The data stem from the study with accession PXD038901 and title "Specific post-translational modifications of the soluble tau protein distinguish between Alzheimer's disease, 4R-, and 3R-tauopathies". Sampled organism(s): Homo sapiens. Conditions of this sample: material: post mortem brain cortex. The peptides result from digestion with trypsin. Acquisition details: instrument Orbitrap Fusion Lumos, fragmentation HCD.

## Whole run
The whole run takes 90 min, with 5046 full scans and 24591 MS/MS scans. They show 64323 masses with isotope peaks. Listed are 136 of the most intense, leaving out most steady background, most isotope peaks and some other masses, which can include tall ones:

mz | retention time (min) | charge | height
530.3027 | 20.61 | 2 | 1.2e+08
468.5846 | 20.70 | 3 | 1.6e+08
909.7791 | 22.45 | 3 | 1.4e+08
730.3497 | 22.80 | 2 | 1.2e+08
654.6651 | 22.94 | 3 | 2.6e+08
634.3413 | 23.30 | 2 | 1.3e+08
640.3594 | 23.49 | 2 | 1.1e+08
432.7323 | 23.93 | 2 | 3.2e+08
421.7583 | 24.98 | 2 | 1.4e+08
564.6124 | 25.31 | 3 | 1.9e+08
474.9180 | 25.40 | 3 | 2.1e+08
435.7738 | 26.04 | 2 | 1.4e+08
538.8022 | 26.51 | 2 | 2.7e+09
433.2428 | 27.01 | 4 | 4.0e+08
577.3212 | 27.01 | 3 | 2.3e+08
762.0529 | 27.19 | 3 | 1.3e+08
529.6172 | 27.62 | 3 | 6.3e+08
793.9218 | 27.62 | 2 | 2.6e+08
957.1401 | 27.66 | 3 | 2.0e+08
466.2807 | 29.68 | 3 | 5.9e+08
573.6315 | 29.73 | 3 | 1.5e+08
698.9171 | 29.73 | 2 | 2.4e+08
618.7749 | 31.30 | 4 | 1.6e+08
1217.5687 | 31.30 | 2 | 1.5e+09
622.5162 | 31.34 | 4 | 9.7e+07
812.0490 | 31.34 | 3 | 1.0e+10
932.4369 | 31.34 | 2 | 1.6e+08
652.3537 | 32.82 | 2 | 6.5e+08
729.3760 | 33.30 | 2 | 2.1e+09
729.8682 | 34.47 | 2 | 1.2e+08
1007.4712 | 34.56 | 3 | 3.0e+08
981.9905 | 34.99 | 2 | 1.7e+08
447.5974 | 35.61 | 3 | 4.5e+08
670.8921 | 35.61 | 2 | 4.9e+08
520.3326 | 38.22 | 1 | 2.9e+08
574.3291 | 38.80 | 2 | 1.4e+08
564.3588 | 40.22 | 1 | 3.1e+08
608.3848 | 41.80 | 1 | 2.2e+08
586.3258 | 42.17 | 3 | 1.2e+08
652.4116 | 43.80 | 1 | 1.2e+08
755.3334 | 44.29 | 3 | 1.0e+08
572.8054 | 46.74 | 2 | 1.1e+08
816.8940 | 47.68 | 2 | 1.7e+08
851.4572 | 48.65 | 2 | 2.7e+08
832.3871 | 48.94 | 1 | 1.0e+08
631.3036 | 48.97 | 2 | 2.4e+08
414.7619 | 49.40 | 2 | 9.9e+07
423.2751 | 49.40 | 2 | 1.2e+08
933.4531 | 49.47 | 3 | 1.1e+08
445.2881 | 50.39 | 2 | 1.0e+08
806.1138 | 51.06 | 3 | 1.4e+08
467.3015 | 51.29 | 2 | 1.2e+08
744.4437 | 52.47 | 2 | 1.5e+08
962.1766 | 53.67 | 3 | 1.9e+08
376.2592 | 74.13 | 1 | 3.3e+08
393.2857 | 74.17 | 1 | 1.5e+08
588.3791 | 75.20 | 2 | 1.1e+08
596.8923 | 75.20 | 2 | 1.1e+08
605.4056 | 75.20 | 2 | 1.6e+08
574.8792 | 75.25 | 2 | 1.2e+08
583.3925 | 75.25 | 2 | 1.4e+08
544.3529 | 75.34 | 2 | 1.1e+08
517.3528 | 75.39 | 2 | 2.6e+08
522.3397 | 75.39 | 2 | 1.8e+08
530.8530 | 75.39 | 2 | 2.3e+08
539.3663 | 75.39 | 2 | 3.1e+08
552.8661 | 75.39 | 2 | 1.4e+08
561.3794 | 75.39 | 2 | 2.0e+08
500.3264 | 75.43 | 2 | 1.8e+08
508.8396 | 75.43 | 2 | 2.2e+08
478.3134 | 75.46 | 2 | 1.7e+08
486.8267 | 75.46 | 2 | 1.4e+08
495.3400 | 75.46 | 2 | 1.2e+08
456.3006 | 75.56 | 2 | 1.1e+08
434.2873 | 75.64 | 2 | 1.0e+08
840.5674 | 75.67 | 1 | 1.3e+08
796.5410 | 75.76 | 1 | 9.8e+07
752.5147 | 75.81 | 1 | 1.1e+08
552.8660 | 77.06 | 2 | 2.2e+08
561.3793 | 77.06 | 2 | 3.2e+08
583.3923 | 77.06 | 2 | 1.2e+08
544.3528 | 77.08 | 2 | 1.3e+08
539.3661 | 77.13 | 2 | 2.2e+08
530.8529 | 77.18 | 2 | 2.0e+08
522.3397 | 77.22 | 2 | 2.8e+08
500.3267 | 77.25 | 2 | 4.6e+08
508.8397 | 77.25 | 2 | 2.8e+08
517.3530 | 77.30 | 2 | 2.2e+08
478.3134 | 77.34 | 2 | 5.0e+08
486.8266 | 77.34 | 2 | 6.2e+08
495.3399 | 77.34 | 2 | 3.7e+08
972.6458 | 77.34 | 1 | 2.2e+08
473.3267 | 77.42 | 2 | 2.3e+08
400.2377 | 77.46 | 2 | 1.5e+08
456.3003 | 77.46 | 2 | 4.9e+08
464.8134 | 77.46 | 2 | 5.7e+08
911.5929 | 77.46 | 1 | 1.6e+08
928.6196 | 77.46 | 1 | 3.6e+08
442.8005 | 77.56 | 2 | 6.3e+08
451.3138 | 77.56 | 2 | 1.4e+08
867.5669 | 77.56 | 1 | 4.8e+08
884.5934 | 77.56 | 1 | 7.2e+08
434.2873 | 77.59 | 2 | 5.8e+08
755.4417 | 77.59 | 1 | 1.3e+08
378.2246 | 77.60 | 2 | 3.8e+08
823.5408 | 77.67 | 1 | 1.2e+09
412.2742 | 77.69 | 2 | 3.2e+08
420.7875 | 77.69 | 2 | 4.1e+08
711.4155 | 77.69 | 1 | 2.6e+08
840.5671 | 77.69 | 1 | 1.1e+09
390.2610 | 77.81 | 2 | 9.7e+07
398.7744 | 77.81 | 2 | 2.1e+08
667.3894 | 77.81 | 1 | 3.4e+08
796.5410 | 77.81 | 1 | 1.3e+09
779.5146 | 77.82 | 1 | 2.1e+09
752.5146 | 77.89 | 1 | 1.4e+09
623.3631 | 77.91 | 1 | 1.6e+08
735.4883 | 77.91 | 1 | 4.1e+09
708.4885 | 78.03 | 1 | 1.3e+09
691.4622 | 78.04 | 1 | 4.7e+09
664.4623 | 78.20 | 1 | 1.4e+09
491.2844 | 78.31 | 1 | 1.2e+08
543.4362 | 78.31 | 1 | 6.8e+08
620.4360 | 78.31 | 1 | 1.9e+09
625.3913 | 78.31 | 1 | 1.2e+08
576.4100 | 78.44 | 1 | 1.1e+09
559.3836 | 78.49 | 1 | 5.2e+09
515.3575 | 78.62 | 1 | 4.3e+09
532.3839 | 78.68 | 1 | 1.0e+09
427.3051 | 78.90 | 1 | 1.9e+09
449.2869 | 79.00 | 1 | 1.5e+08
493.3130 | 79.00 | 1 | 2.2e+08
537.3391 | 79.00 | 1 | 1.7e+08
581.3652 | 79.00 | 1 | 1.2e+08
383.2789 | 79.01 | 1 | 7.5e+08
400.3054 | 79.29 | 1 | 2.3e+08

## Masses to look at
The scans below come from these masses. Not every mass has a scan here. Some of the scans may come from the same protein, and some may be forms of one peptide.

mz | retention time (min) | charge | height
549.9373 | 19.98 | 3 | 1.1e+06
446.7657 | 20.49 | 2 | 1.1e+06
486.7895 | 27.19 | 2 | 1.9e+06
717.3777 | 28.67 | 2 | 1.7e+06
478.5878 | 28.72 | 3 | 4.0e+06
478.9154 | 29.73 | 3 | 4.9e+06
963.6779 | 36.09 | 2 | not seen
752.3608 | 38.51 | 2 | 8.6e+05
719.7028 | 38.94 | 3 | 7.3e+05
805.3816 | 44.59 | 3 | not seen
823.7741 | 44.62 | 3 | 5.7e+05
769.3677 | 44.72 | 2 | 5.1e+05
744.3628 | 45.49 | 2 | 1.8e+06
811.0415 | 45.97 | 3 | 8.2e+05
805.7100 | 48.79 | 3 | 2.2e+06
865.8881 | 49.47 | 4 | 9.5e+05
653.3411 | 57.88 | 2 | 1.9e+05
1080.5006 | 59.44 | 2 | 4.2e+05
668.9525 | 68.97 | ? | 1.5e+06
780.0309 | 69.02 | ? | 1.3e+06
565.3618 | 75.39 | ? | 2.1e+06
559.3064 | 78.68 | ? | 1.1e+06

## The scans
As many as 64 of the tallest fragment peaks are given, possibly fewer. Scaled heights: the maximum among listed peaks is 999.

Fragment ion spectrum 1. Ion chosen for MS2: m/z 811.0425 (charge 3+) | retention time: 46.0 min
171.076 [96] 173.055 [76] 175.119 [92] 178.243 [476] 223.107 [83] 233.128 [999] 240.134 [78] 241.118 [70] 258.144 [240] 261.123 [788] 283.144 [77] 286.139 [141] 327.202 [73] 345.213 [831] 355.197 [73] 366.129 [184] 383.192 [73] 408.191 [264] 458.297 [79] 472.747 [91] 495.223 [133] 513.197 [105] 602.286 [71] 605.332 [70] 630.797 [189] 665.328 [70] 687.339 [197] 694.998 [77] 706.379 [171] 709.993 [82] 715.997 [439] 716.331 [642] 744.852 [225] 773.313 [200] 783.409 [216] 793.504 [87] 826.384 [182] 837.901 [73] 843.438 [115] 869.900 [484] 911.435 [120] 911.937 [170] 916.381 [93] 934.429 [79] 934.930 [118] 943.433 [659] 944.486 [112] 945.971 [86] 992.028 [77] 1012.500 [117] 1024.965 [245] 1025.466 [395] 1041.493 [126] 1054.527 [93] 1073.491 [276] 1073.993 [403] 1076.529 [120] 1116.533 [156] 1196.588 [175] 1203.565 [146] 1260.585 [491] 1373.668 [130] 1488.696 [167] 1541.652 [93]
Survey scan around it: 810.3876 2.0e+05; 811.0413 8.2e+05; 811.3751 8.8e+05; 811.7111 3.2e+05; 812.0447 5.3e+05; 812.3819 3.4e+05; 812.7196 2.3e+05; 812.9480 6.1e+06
Potential peptides:
1. N[Deamidated]GLPYFSYDLGSGDTHTM[Oxidation]IPTK: 95%
Source protein: Laminin subunit alpha-2 (LAMA2, P24043)
Matched peaks: y3+ at 345.213 | y4+ at 458.297 | y5+ at 605.332 | y6+ at 706.379 | y7+ at 843.438 | y8+ at 944.486 | y8++ at 472.747 | y10+ at 1116.533 | y11+ at 1203.565 | y11++ at 602.286 | y12+ at 1260.585 | y12++ at 630.797 | y13+ at 1373.668 | y13++ at 687.339 | y14+ at 1488.696 | y14++ at 744.852 | y15++ at 826.384 | y16++ at 869.900 | y18++ at 1024.965 | y19++ at 1073.491 | y19+++ at 715.997 | b2+ at 173.055 | b3+ at 286.139 | b4+ at 383.192 | y3-H2O+ at 327.202 | y9-H2O+ at 1041.493 | y12-CH4SO+ at 1196.588 | y16-CH4SO++ at 837.901 | y17-H2O++ at 934.429 | a3+ at 258.144 | a4+ at 355.197 | internal PY-CO at 233.128 | internal PY at 261.123 | internal SYD at 366.129 | internal PYF at 408.191 | internal PYFS at 495.223 | internal FSYD at 513.197 | internal PYFSYD at 773.313 | y19+++ isotope at 716.331 | y17-H2O++ isotope at 934.930 | y18++ isotope at 1025.466 | y19++ isotope at 1073.993

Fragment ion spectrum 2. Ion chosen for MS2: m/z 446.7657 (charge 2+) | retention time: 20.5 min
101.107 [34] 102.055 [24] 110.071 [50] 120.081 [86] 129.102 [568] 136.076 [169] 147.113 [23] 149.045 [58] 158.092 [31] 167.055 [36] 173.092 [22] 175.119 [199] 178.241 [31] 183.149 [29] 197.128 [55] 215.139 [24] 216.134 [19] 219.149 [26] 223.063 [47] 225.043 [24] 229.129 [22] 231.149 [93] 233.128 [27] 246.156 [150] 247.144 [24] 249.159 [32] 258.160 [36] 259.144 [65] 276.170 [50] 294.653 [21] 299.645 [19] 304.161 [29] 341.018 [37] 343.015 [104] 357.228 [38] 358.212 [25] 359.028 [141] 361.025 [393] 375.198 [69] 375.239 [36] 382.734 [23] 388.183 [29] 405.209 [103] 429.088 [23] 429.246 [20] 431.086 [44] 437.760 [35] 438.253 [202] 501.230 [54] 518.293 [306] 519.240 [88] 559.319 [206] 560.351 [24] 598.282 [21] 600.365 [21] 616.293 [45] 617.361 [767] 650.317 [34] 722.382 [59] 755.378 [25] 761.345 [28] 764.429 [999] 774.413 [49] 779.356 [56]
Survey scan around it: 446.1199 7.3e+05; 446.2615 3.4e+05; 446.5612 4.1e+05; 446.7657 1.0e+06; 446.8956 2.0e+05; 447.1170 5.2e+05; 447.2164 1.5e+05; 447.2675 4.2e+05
Potential peptides:
1. KFVLTER: 99%
Source protein: Arf-GAP with dual PH domain-containing protein 1 (ADAP1, O75689)
Matched peaks: y1+ at 175.119 | y2+ at 304.161 | y3+ at 405.209 | y4+ at 518.293 | y5+ at 617.361 | y6+ at 764.429 | b2+ at 276.170 | b3+ at 375.239 | y1-NH3+ at 158.092 | y3-NH3+ at 388.183 | b2-H2O+ at 258.160 | b2-NH3+ at 259.144 | b3-H2O+ at 357.228 | b3-NH3+ at 358.212 | a1+ at 101.107 | prec-H2O++ at 437.760 | prec-NH3++ at 438.253 | internal LT-H2O at 197.128 | internal LT at 215.139 | internal FV-CO at 219.149 | internal FV at 247.144 | imm(E) at 102.055 | imm(F) at 120.081

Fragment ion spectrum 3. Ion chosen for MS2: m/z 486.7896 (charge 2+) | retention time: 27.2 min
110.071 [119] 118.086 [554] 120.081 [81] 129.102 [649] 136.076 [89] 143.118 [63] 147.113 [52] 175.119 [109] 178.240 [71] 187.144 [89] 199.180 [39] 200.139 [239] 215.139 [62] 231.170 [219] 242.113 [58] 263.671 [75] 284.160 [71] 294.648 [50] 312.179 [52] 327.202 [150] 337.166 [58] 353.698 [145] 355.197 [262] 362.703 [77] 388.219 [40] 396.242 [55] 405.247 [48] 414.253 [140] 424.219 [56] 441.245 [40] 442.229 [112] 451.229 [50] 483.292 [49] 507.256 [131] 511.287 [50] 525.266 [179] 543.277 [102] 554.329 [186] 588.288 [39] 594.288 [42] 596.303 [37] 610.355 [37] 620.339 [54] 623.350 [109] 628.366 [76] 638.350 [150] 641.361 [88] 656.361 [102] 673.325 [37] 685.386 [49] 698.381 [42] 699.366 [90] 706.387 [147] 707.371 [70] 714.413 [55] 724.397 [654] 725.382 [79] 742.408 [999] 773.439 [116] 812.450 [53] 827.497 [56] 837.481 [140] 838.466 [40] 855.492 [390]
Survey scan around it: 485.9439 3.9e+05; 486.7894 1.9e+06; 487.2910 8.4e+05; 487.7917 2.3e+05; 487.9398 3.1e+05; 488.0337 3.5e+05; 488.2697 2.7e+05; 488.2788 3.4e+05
Potential peptides:
1. AKPSGISTIV: 99%
Source protein: Isoform 3 of IQ motif and SEC7 domain-containing protein 1 (IQSEC1, Q6DN90-3)
Matched peaks: y1+ at 118.086 | y2+ at 231.170 | y8+ at 773.439 | b2+ at 200.139 | b5+ at 441.245 | b6+ at 554.329 | b7+ at 641.361 | b8+ at 742.408 | b9+ at 855.492 | b5-NH3+ at 424.219 | b7-H2O+ at 623.350 | b7-H2O++ at 312.179 | b8-H2O+ at 724.397 | b8-NH3+ at 725.382 | b8-H2O++ at 362.703 | b9-H2O+ at 837.481 | b9-NH3+ at 838.466 | a8+ at 714.413 | a9+ at 827.497 | internal TI-CO at 187.144 | internal TI at 215.139 | internal PSG at 242.113 | internal PSGI at 355.197 | internal PSGIS at 442.229 | internal PSGIST at 543.277

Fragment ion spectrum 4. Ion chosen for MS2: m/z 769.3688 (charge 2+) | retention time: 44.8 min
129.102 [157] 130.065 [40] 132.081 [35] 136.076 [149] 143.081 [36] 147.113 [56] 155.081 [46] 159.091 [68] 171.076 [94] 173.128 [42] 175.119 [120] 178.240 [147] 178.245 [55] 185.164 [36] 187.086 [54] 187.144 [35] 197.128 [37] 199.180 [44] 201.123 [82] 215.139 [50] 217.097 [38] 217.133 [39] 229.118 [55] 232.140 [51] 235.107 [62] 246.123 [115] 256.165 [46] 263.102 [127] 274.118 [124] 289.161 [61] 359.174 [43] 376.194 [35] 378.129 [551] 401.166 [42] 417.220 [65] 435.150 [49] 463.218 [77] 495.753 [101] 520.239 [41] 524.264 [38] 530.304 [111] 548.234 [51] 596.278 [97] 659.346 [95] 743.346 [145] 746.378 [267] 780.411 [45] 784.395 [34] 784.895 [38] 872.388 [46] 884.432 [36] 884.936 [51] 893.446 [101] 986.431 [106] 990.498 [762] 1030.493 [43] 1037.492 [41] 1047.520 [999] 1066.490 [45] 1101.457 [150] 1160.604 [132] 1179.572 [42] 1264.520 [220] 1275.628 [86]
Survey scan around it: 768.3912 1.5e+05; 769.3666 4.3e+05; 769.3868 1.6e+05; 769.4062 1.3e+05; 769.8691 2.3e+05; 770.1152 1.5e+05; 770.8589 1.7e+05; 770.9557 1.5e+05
Potential peptides:
1. FDDLGPFSELQNR: 99%
Source protein: DnaJ homolog subfamily B member 2 (DNAJB2, P25686)
Matched peaks: y1+ at 175.119 | y2+ at 289.161 | y3+ at 417.220 | y4+ at 530.304 | y5+ at 659.346 | y6+ at 746.378 | y7+ at 893.446 | y8+ at 990.498 | y8++ at 495.753 | y9+ at 1047.520 | y9++ at 524.264 | y10+ at 1160.604 | y11+ at 1275.628 | b2+ at 263.102 | b3+ at 378.129 | b5+ at 548.234 | y9-NH3+ at 1030.493 | a2+ at 235.107 | a5+ at 520.239 | internal GP at 155.081 | internal DL-CO at 201.123 | internal DL at 229.118 | internal DDLG at 401.166

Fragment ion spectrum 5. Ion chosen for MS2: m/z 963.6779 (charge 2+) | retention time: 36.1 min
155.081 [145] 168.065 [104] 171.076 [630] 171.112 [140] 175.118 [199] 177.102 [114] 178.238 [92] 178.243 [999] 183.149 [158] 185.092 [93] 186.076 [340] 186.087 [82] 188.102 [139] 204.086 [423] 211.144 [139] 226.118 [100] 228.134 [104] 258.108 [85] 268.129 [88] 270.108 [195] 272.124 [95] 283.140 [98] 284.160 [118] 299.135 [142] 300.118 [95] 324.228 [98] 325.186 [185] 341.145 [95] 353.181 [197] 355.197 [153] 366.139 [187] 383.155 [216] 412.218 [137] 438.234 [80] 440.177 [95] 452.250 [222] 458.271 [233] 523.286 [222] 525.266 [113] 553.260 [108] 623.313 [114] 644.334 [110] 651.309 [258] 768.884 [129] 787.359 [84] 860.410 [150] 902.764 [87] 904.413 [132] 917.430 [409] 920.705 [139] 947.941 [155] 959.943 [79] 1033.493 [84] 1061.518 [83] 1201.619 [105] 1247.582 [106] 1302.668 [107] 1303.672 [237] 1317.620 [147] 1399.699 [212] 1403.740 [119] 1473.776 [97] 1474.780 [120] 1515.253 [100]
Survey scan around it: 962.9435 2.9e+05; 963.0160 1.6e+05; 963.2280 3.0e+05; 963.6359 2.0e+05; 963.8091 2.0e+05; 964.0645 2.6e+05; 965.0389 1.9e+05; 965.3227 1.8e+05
Potential peptides: no reliable match

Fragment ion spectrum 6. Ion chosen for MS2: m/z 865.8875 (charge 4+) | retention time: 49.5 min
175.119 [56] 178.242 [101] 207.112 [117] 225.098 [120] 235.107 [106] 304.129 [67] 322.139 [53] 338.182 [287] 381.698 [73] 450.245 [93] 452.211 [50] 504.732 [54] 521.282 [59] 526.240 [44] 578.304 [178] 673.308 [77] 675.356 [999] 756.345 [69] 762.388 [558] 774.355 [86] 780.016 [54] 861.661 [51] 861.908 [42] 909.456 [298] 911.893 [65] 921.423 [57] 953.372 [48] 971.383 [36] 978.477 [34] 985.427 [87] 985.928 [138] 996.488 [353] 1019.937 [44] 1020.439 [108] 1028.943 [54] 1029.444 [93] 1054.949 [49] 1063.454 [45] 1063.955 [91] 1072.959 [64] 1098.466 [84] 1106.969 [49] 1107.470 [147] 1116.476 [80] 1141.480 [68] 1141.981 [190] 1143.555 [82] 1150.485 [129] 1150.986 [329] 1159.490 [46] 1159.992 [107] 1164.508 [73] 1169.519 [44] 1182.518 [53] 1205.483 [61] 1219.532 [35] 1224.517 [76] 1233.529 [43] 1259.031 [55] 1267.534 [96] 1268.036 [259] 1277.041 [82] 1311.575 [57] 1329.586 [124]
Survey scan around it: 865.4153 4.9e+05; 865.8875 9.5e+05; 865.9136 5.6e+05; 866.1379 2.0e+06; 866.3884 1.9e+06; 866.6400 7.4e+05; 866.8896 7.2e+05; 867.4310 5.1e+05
Potential peptides:
1. HSGPFFTFSSSFPGHSDFSSSSFSFSPGAGAFR: 99%
Source protein: DnaJ homolog subfamily B member 2 (DNAJB2, P25686)
Matched peaks: y1+ at 175.119 | y4+ at 450.245 | y5+ at 521.282 | y6+ at 578.304 | y7+ at 675.356 | y7++ at 338.182 | y8+ at 762.388 | y8++ at 381.698 | y9+ at 909.456 | y10+ at 996.488 | y11+ at 1143.555 | b2+ at 225.098 | b5+ at 526.240 | b6+ at 673.308 | b7+ at 774.355 | b8+ at 921.423 | b9++ at 504.732 | b11+ at 1182.518 | b12+ at 1329.586 | b17++ at 911.893 | b18++ at 985.427 | b19++ at 1028.943 | b22++ at 1159.490 | y10-H2O+ at 978.477 | b7-H2O+ at 756.345 | b8-H2O++ at 452.211 | b11-H2O+ at 1164.508 | b12-H2O+ at 1311.575 | b19-H2O++ at 1019.937 | b20-H2O++ at 1063.454 | b21-H2O++ at 1106.969 | b22-H2O++ at 1150.485 | b24-H2O++ at 1267.534 | internal FS-CO at 207.112 | internal FS at 235.107 | internal FSS-H2O at 304.129 | internal FSS at 322.139 | b18++ isotope at 985.928 | b19++ isotope at 1029.444 | b20-H2O++ isotope at 1063.955 | b22-H2O++ isotope at 1150.986 | b22++ isotope at 1159.992 | b24-H2O++ isotope at 1268.036

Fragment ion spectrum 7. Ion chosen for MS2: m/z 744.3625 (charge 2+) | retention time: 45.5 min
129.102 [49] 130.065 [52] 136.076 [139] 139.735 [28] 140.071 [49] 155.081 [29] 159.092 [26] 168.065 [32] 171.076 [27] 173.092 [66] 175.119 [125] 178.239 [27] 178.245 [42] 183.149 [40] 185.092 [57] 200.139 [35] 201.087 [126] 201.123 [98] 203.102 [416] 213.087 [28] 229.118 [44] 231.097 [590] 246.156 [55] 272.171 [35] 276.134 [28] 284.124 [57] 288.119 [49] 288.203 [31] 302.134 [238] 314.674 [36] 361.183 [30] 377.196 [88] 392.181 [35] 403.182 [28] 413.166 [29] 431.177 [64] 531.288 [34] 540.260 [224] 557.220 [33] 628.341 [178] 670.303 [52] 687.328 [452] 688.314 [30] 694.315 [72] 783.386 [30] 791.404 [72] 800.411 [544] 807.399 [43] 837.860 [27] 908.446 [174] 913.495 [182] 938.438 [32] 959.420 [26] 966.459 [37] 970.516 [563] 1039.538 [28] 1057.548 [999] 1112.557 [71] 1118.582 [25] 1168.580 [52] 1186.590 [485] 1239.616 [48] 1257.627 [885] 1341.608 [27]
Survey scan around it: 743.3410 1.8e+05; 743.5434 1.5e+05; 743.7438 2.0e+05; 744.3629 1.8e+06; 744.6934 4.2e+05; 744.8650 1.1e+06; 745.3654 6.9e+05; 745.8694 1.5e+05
Potential peptides:
1. TEAESGLLFYMAR: 99%
Source protein: Laminin subunit alpha-2 (LAMA2, P24043)
Matched peaks: y1+ at 175.119 | y2+ at 246.156 | y3+ at 377.196 | y4+ at 540.260 | y5+ at 687.328 | y6+ at 800.411 | y7+ at 913.495 | y8+ at 970.516 | y9+ at 1057.548 | y10+ at 1186.590 | y11+ at 1257.627 | b2+ at 231.097 | b3+ at 302.134 | b4+ at 431.177 | b7+ at 688.314 | y9-H2O+ at 1039.538 | y10-H2O+ at 1168.580 | y11-H2O+ at 1239.616 | b2-H2O+ at 213.087 | b3-H2O+ at 284.124 | b4-H2O+ at 413.166 | b6-H2O+ at 557.220 | b7-H2O+ at 670.303 | b8-H2O+ at 783.386 | a2+ at 203.102 | a4+ at 403.182 | internal EA-CO at 173.092 | internal EA at 201.087 | internal AES at 288.119 | imm(Y) at 136.076

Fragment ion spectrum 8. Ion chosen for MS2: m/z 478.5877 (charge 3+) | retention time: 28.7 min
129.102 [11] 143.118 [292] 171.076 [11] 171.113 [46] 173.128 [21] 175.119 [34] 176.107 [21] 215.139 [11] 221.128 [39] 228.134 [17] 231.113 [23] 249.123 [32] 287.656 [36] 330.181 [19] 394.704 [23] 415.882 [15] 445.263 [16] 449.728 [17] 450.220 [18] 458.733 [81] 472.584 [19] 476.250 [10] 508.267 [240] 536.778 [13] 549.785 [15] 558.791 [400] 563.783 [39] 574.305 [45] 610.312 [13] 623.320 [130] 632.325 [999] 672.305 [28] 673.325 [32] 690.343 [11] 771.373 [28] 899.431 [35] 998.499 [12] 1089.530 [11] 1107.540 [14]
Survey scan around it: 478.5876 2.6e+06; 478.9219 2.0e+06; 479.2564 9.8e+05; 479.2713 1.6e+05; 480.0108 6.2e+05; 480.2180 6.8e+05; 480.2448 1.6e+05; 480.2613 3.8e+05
Potential peptides:
1. GIFTVQVDENRR: 99%
Source protein: Laminin subunit alpha-2 (LAMA2, P24043)
Matched peaks: y1+ at 175.119 | y3+ at 445.263 | y4+ at 574.305 | y4++ at 287.656 | y6++ at 394.704 | y7++ at 458.733 | y8++ at 508.267 | y9++ at 558.791 | y10++ at 632.325 | b2+ at 171.113 | y5-NH3+ at 672.305 | y6-NH3+ at 771.373 | y7-NH3+ at 899.431 | y7-H2O++ at 449.728 | y7-NH3++ at 450.220 | y8-NH3+ at 998.499 | y9-H2O++ at 549.785 | y10-H2O++ at 623.320 | a2+ at 143.118 | prec-H2O+++ at 472.584 | internal FT-CO at 221.128 | internal VQ at 228.134 | internal FT-H2O at 231.113 | internal FT at 249.123 | internal FTVQ at 476.250

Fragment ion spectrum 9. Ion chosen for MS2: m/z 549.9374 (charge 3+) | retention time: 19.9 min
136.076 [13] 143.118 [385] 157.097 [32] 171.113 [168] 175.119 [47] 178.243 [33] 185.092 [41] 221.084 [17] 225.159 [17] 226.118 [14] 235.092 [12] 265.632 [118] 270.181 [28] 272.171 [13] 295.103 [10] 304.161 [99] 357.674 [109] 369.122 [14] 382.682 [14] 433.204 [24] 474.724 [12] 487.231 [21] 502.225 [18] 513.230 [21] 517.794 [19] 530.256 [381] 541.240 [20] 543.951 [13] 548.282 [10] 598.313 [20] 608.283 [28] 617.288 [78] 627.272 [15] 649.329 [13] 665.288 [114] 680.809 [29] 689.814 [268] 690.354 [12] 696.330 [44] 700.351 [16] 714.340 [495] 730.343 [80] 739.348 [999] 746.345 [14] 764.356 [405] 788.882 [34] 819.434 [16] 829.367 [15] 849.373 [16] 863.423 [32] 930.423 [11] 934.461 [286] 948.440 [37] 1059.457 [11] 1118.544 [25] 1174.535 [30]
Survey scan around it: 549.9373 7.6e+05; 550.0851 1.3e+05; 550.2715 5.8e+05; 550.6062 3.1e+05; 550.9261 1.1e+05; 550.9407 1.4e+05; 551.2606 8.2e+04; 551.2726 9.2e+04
Potential peptides:
1. AVVYRETDPSPEER: 99%
Source protein: Band 4.1-like protein 1 (EPB41L1, Q9H4G0)
Matched peaks: y1+ at 175.119 | y2+ at 304.161 | y3+ at 433.204 | y4+ at 530.256 | y4++ at 265.632 | y5+ at 617.288 | y6+ at 714.340 | y6++ at 357.674 | y7+ at 829.367 | y8+ at 930.423 | y9+ at 1059.457 | y10++ at 608.283 | y11++ at 689.814 | y12++ at 739.348 | y13++ at 788.882 | b2+ at 171.113 | b3+ at 270.181 | b7+ at 819.434 | b8+ at 934.461 | b10+ at 1118.544 | y4-NH3+ at 513.230 | y6-H2O+ at 696.330 | y11-H2O++ at 680.809 | y12-H2O++ at 730.343 | a2+ at 143.118 | internal PS-CO at 157.097 | internal PS at 185.092 | internal RETD at 502.225 | internal VYRE at 548.282 | imm(Y) at 136.076

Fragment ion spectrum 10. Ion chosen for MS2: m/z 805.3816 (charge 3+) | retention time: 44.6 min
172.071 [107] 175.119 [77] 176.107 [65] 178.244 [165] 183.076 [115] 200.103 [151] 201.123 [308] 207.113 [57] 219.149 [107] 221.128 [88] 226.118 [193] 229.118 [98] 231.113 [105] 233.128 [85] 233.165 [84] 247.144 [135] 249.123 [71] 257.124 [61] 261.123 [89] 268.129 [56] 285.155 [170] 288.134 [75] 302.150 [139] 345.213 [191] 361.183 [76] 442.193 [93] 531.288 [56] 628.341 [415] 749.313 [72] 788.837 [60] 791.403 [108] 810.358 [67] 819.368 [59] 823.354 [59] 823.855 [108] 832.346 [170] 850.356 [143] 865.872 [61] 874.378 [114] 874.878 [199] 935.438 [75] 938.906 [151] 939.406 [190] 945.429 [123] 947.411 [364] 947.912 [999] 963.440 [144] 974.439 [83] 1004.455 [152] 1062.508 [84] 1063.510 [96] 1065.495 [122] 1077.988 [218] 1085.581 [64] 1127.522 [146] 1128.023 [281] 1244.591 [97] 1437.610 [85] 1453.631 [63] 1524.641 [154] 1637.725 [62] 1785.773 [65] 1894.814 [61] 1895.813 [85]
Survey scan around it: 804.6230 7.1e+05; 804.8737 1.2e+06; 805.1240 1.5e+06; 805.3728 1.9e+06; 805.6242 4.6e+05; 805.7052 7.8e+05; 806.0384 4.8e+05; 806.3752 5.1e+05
Potential peptides:
1. NGLPYFSYDLGSGDTHTMIPTK: 60%
Source protein: Laminin subunit alpha-2 (LAMA2, P24043), if the peptide is right
Matched peaks: y3+ at 345.213 | y12+ at 1244.591 | y17++ at 935.438 | y19++ at 1065.495 | b2+ at 172.071 | b3+ at 285.155 | b3-NH3+ at 268.129

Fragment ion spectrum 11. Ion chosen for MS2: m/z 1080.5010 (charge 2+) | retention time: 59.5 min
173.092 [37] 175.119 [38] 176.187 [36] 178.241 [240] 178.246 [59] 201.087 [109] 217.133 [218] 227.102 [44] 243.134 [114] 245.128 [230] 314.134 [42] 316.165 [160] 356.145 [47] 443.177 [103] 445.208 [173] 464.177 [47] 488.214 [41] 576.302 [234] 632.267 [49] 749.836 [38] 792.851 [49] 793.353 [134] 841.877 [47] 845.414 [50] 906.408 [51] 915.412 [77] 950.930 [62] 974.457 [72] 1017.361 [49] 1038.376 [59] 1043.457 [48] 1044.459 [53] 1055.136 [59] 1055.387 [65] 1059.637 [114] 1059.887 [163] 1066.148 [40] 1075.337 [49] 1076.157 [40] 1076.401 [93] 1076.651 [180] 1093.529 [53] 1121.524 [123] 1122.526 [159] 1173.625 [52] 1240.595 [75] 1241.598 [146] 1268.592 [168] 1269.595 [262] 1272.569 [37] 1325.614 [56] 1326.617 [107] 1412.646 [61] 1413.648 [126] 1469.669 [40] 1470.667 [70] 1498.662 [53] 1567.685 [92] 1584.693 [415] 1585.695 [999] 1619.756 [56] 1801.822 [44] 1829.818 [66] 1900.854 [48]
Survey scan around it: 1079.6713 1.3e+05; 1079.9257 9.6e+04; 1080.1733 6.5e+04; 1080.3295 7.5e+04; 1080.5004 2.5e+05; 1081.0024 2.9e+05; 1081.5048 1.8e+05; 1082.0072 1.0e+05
Potential peptides:
1. SPEEVFREFFGSGDPFAEL: 99%
Source protein: DnaJ homolog subfamily B member 2 (DNAJB2, P25686)
Matched peaks: y5+ at 576.302 | b3+ at 314.134 | b4+ at 443.177 | b7+ at 845.414 | b8+ at 974.457 | b9+ at 1121.524 | b10+ at 1268.592 | b11+ at 1325.614 | b12+ at 1412.646 | b13+ at 1469.669 | b14+ at 1584.693 | b14++ at 792.851 | y2-H2O+ at 243.134 | a9+ at 1093.529 | a10+ at 1240.595 | internal PFA at 316.165 | internal PEE at 356.145 | internal PFAE at 445.208 | b9+ isotope at 1122.526 | b13+ isotope at 1470.667

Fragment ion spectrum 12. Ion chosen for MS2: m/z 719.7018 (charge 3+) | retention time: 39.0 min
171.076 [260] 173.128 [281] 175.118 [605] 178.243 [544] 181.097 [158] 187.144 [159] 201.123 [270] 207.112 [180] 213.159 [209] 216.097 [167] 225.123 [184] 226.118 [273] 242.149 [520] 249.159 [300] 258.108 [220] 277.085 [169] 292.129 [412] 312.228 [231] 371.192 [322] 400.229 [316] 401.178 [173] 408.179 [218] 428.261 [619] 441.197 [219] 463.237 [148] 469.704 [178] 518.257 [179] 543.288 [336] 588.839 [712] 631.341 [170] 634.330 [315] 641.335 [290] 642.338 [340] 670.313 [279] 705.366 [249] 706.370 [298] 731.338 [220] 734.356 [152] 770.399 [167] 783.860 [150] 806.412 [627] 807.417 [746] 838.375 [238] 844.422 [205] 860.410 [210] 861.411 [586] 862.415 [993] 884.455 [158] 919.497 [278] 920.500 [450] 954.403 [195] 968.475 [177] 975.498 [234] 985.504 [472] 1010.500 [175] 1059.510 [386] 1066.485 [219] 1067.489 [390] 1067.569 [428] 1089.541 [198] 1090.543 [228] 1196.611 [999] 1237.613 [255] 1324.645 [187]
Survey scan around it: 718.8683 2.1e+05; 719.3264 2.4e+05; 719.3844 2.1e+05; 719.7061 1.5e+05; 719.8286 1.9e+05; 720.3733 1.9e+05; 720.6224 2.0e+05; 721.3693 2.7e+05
Potential peptides: none found
Seems to contain ions of: LQEFLTAYAPGAR/2 at m/z 718.88, with y1+ at 175.118 | b2+ at 242.149 | b3+ at 371.192 | y4+ at 400.229 | b5+ at 631.341 | y6+ at 634.330 | y7+ at 705.366 | y8+ at 806.412 | y9+ at 919.497

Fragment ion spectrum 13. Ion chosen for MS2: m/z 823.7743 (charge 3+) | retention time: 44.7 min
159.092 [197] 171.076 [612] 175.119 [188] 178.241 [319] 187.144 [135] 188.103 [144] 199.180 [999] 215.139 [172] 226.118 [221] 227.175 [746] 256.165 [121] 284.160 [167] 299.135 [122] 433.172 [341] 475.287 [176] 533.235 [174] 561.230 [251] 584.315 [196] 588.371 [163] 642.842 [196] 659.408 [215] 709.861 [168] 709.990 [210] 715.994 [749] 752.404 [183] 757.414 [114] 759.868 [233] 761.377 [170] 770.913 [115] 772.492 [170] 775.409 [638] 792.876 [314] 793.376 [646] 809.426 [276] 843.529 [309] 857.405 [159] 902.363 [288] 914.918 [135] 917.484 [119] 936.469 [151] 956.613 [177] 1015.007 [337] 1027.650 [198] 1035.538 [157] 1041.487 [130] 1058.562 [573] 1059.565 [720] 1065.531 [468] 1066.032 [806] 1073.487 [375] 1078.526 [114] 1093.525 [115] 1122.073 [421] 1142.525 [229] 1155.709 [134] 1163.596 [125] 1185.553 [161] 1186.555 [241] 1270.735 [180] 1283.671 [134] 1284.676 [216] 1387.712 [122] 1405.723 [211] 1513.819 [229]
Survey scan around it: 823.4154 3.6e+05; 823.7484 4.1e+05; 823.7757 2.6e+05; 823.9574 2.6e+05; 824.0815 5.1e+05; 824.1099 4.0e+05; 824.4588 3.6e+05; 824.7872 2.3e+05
Potential peptides:
1. IIITGDEDVDQDQALALAIKEAK: 99%
Source protein: Band 4.1-like protein 1 (EPB41L1, Q9H4G0)
Matched peaks: y4+ at 475.287 | y5+ at 588.371 | y6+ at 659.408 | y7+ at 772.492 | y8+ at 843.529 | y9+ at 956.613 | y10+ at 1027.650 | y11+ at 1155.709 | y12+ at 1270.735 | y14+ at 1513.819 | y14++ at 757.414 | y19++ at 1015.007 | y20++ at 1065.531 | y21++ at 1122.073 | b2+ at 227.175 | a2+ at 199.180 | internal ALA at 256.165 | y20++ isotope at 1066.032

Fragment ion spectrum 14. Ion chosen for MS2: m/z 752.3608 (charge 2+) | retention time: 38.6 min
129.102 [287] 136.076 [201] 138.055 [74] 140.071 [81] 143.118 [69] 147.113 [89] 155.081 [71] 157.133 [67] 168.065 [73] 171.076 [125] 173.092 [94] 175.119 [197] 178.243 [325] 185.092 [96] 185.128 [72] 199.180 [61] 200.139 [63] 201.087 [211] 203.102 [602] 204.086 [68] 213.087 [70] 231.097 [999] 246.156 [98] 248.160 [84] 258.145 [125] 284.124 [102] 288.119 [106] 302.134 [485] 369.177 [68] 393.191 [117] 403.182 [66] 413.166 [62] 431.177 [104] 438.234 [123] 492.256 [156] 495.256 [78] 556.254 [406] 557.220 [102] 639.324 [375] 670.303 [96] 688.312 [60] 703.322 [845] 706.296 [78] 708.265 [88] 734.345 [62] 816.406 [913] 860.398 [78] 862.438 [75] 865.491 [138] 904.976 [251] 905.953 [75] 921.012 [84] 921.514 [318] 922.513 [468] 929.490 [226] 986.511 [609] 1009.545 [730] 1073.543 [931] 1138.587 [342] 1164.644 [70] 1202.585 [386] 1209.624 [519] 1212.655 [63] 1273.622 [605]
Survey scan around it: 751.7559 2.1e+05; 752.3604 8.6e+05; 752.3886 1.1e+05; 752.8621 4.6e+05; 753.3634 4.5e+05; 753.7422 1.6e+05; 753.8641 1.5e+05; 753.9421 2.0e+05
Against scan 7, the neutral mass is about 16.00 Da heavier. Shared peaks include scan 7's b2+, b3+, b4+, b7+, y1+ and y2+. Moved by the same mass: that scan's y3+ to 393.191, y4+ to 556.254, y5+ to 703.322, y6+ to 816.406, y7+ to 929.490.
Potential peptides:
1. TEAESGLLFYM[Oxidation]AR: 99%
Source protein: Laminin subunit alpha-2 (LAMA2, P24043)
Matched peaks: y1+ at 175.119 | y2+ at 246.156 | y3+ at 393.191 | y4+ at 556.254 | y5+ at 703.322 | y6+ at 816.406 | y7+ at 929.490 | y8+ at 986.511 | y9+ at 1073.543 | y10+ at 1202.585 | y11+ at 1273.622 | b2+ at 231.097 | b3+ at 302.134 | b4+ at 431.177 | b7+ at 688.312 | y4-CH4SO+ at 492.256 | y5-CH4SO+ at 639.324 | y7-CH4SO+ at 865.491 | y8-CH4SO+ at 922.513 | y9-CH4SO+ at 1009.545 | y10-CH4SO+ at 1138.587 | y11-CH4SO+ at 1209.624 | b2-H2O+ at 213.087 | b3-H2O+ at 284.124 | b4-H2O+ at 413.166 | b6-H2O+ at 557.220 | b7-H2O+ at 670.303 | a2+ at 203.102 | a4+ at 403.182 | internal EA-CO at 173.092 | internal EA at 201.087 | internal SGL at 258.145 | internal AES at 288.119 | imm(Y) at 136.076

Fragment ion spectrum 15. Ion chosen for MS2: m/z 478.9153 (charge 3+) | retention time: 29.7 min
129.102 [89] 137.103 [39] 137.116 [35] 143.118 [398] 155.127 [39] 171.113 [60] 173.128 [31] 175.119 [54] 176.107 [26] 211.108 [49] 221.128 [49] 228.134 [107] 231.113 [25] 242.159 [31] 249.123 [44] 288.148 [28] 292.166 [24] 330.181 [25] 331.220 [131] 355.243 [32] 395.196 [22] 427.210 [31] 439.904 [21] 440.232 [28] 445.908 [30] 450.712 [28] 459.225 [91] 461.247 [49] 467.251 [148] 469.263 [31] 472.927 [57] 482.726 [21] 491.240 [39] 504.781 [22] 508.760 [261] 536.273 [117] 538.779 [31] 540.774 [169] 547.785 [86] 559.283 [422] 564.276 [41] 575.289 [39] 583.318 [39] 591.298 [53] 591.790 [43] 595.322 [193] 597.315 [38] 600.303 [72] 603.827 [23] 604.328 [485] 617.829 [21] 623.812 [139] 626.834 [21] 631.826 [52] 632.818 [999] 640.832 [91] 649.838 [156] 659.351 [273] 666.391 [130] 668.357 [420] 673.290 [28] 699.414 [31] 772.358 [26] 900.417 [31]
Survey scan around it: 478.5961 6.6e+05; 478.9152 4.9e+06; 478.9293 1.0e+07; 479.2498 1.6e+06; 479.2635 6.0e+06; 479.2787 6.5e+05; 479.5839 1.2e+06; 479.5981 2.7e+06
Against scan 8, this peptide measures about 0.98 Da heavier. The peaks in common include that scan's b2+ and y1+. Moved by the same mass, divided by the ion's charge: scan 8's y4+ to 575.289, y4++ to 288.148, y6++ to 395.196, y7++ to 459.225, y8++ to 508.760.
Potential peptides:
1. GIFTVQVDEN[Deamidated]RR: 99%
Source protein: Laminin subunit alpha-2 (LAMA2, P24043)
Matched peaks: y1+ at 175.119 | y2+ at 331.220 | y4+ at 575.289 | y4++ at 288.148 | y6++ at 395.196 | y7++ at 459.225 | y8++ at 508.760 | y9++ at 559.283 | y10++ at 632.818 | b2+ at 171.113 | y5-NH3+ at 673.290 | y6-NH3+ at 772.358 | y7-NH3+ at 900.417 | y7-NH3++ at 450.712 | y10-H2O++ at 623.812 | a2+ at 143.118 | internal FT-CO at 221.128 | internal VQ at 228.134 | internal FT-H2O at 231.113 | internal FT at 249.123

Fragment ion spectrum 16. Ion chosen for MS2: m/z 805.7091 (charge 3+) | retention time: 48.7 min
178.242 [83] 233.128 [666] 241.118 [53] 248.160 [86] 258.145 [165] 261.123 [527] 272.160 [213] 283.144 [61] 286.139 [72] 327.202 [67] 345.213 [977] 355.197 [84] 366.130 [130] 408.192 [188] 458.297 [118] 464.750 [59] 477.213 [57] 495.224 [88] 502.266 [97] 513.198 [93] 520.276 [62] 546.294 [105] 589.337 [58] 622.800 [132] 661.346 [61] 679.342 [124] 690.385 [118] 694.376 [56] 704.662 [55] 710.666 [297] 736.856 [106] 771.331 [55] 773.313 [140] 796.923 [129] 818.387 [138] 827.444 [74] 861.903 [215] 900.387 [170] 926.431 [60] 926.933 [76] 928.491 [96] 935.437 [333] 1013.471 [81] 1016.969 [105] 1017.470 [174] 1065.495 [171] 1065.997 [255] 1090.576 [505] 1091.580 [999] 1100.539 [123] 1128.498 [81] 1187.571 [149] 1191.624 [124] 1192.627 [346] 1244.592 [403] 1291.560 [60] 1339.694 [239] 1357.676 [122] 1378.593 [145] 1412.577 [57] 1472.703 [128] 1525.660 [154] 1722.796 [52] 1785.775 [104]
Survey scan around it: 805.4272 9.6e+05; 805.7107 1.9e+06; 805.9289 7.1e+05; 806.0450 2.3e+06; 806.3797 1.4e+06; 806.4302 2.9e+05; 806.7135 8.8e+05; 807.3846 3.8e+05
Relative to scan 1, the neutral mass is about 16.00 Da lighter. The peaks in common include scan 1's b3+, y3+ and y4+. Shifted by that mass, divided by the ion's charge: that scan's y5+ to 589.337, y6+ to 690.385, y7+ to 827.444, y8+ to 928.491, y8++ to 464.750.
Potential peptides:
1. N[Deamidated]GLPYFSYDLGSGDTHTMIPTK: 95%
Source protein: Laminin subunit alpha-2 (LAMA2, P24043)
Matched peaks: y2+ at 248.160 | y3+ at 345.213 | y4+ at 458.297 | y5+ at 589.337 | y6+ at 690.385 | y7+ at 827.444 | y8+ at 928.491 | y8++ at 464.750 | y10+ at 1100.539 | y11+ at 1187.571 | y12+ at 1244.592 | y12++ at 622.800 | y13+ at 1357.676 | y13++ at 679.342 | y14+ at 1472.703 | y14++ at 736.856 | y15++ at 818.387 | y16+ at 1722.796 | y16++ at 861.903 | y17++ at 935.437 | y18++ at 1016.969 | y19++ at 1065.495 | y19+++ at 710.666 | b3+ at 286.139 | y3-H2O+ at 327.202 | y17-H2O++ at 926.431 | a3+ at 258.145 | internal PY-CO at 233.128 | internal PY at 261.123 | internal SYD at 366.130 | internal PYF at 408.192 | internal PYFS at 495.224 | internal FSYD at 513.198 | internal PYFSYD at 773.313 | y17-H2O++ isotope at 926.933 | y18++ isotope at 1017.470 | y19++ isotope at 1065.997

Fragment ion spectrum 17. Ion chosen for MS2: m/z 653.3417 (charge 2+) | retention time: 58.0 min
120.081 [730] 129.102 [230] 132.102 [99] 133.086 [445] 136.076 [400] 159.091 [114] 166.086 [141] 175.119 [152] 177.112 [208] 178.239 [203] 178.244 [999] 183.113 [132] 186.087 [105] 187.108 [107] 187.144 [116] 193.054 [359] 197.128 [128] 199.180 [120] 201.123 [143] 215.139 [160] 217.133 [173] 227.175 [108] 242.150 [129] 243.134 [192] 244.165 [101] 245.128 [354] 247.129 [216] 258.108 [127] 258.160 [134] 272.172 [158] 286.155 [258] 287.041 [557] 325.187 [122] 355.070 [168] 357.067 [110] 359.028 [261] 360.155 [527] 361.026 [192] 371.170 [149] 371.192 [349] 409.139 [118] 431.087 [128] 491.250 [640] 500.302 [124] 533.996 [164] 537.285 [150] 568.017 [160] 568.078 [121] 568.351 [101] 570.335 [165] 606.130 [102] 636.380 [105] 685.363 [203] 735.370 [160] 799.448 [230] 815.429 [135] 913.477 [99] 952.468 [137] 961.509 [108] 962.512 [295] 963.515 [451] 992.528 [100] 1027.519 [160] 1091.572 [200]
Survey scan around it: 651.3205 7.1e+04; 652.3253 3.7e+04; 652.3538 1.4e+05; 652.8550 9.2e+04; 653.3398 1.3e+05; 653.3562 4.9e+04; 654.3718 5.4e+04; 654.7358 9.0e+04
Potential peptides:
1. LEQISPFPFDL: 50%
2. IEQLSPFPFDL: 50%
Leucine and isoleucine cannot be told apart here.
Source protein: 2-oxoglutarate dehydrogenase-like, mitochondrial (OGDHL, Q9ULD0) (or a close relative)
Matched peaks (top candidate): y1+ at 132.102 | y2+ at 247.129 | y4+ at 491.250 | y6+ at 735.370 | b2+ at 243.134 | b3+ at 371.192 | b7+ at 815.429 | a2+ at 215.139 | imm(F) at 120.081

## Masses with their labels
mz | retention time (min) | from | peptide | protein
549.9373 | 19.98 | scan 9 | AVVYRETDPSPEER | EPB41L1
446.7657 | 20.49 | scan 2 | KFVLTER | ADAP1
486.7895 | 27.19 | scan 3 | AKPSGISTIV | IQSEC1
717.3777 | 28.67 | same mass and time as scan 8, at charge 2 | GIFTVQVDENRR | LAMA2
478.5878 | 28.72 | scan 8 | GIFTVQVDENRR | LAMA2
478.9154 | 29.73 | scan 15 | GIFTVQVDEN[Deamidated]RR | LAMA2
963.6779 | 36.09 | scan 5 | not assigned | -
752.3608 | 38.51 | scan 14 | TEAESGLLFYM[Oxidation]AR | LAMA2
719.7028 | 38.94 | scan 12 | not assigned | -
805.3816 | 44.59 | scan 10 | NGLPYFSYDLGSGDTHTMIPTK (uncertain) | LAMA2, if the peptide is right
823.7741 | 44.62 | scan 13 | IIITGDEDVDQDQALALAIKEAK | EPB41L1
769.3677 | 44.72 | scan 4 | FDDLGPFSELQNR | DNAJB2
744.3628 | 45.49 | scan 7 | TEAESGLLFYMAR | LAMA2
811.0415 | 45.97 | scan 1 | N[Deamidated]GLPYFSYDLGSGDTHTM[Oxidation]IPTK | LAMA2
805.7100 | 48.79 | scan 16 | N[Deamidated]GLPYFSYDLGSGDTHTMIPTK | LAMA2
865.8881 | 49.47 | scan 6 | HSGPFFTFSSSFPGHSDFSSSSFSFSPGAGAFR | DNAJB2
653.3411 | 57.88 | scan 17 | LEQISPFPFDL (I or L uncertain) | OGDHL (or a close relative)
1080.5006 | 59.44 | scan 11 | SPEEVFREFFGSGDPFAEL | DNAJB2
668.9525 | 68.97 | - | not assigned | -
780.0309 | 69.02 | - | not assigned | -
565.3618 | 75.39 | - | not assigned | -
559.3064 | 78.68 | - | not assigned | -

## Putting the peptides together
- Scans 1, 7, 8, 14, 15 and 16: 3 peptides of Laminin subunit alpha-2 (LAMA2, P24043). These scans cover residues 2633-2644, 2795-2807 and 2820-2841 of its 3122 residues. Scan 10 may belong here too.
- Scans 4, 6 and 11: 3 peptides of DnaJ homolog subfamily B member 2 (DNAJB2, P25686). These scans cover residues 98-129 and 133-165 of its 324 residues.
- Scans 9 and 13: 2 peptides of Band 4.1-like protein 1 (EPB41L1, Q9H4G0). These scans cover residues 828-850 and 861-874 of its 881 residues.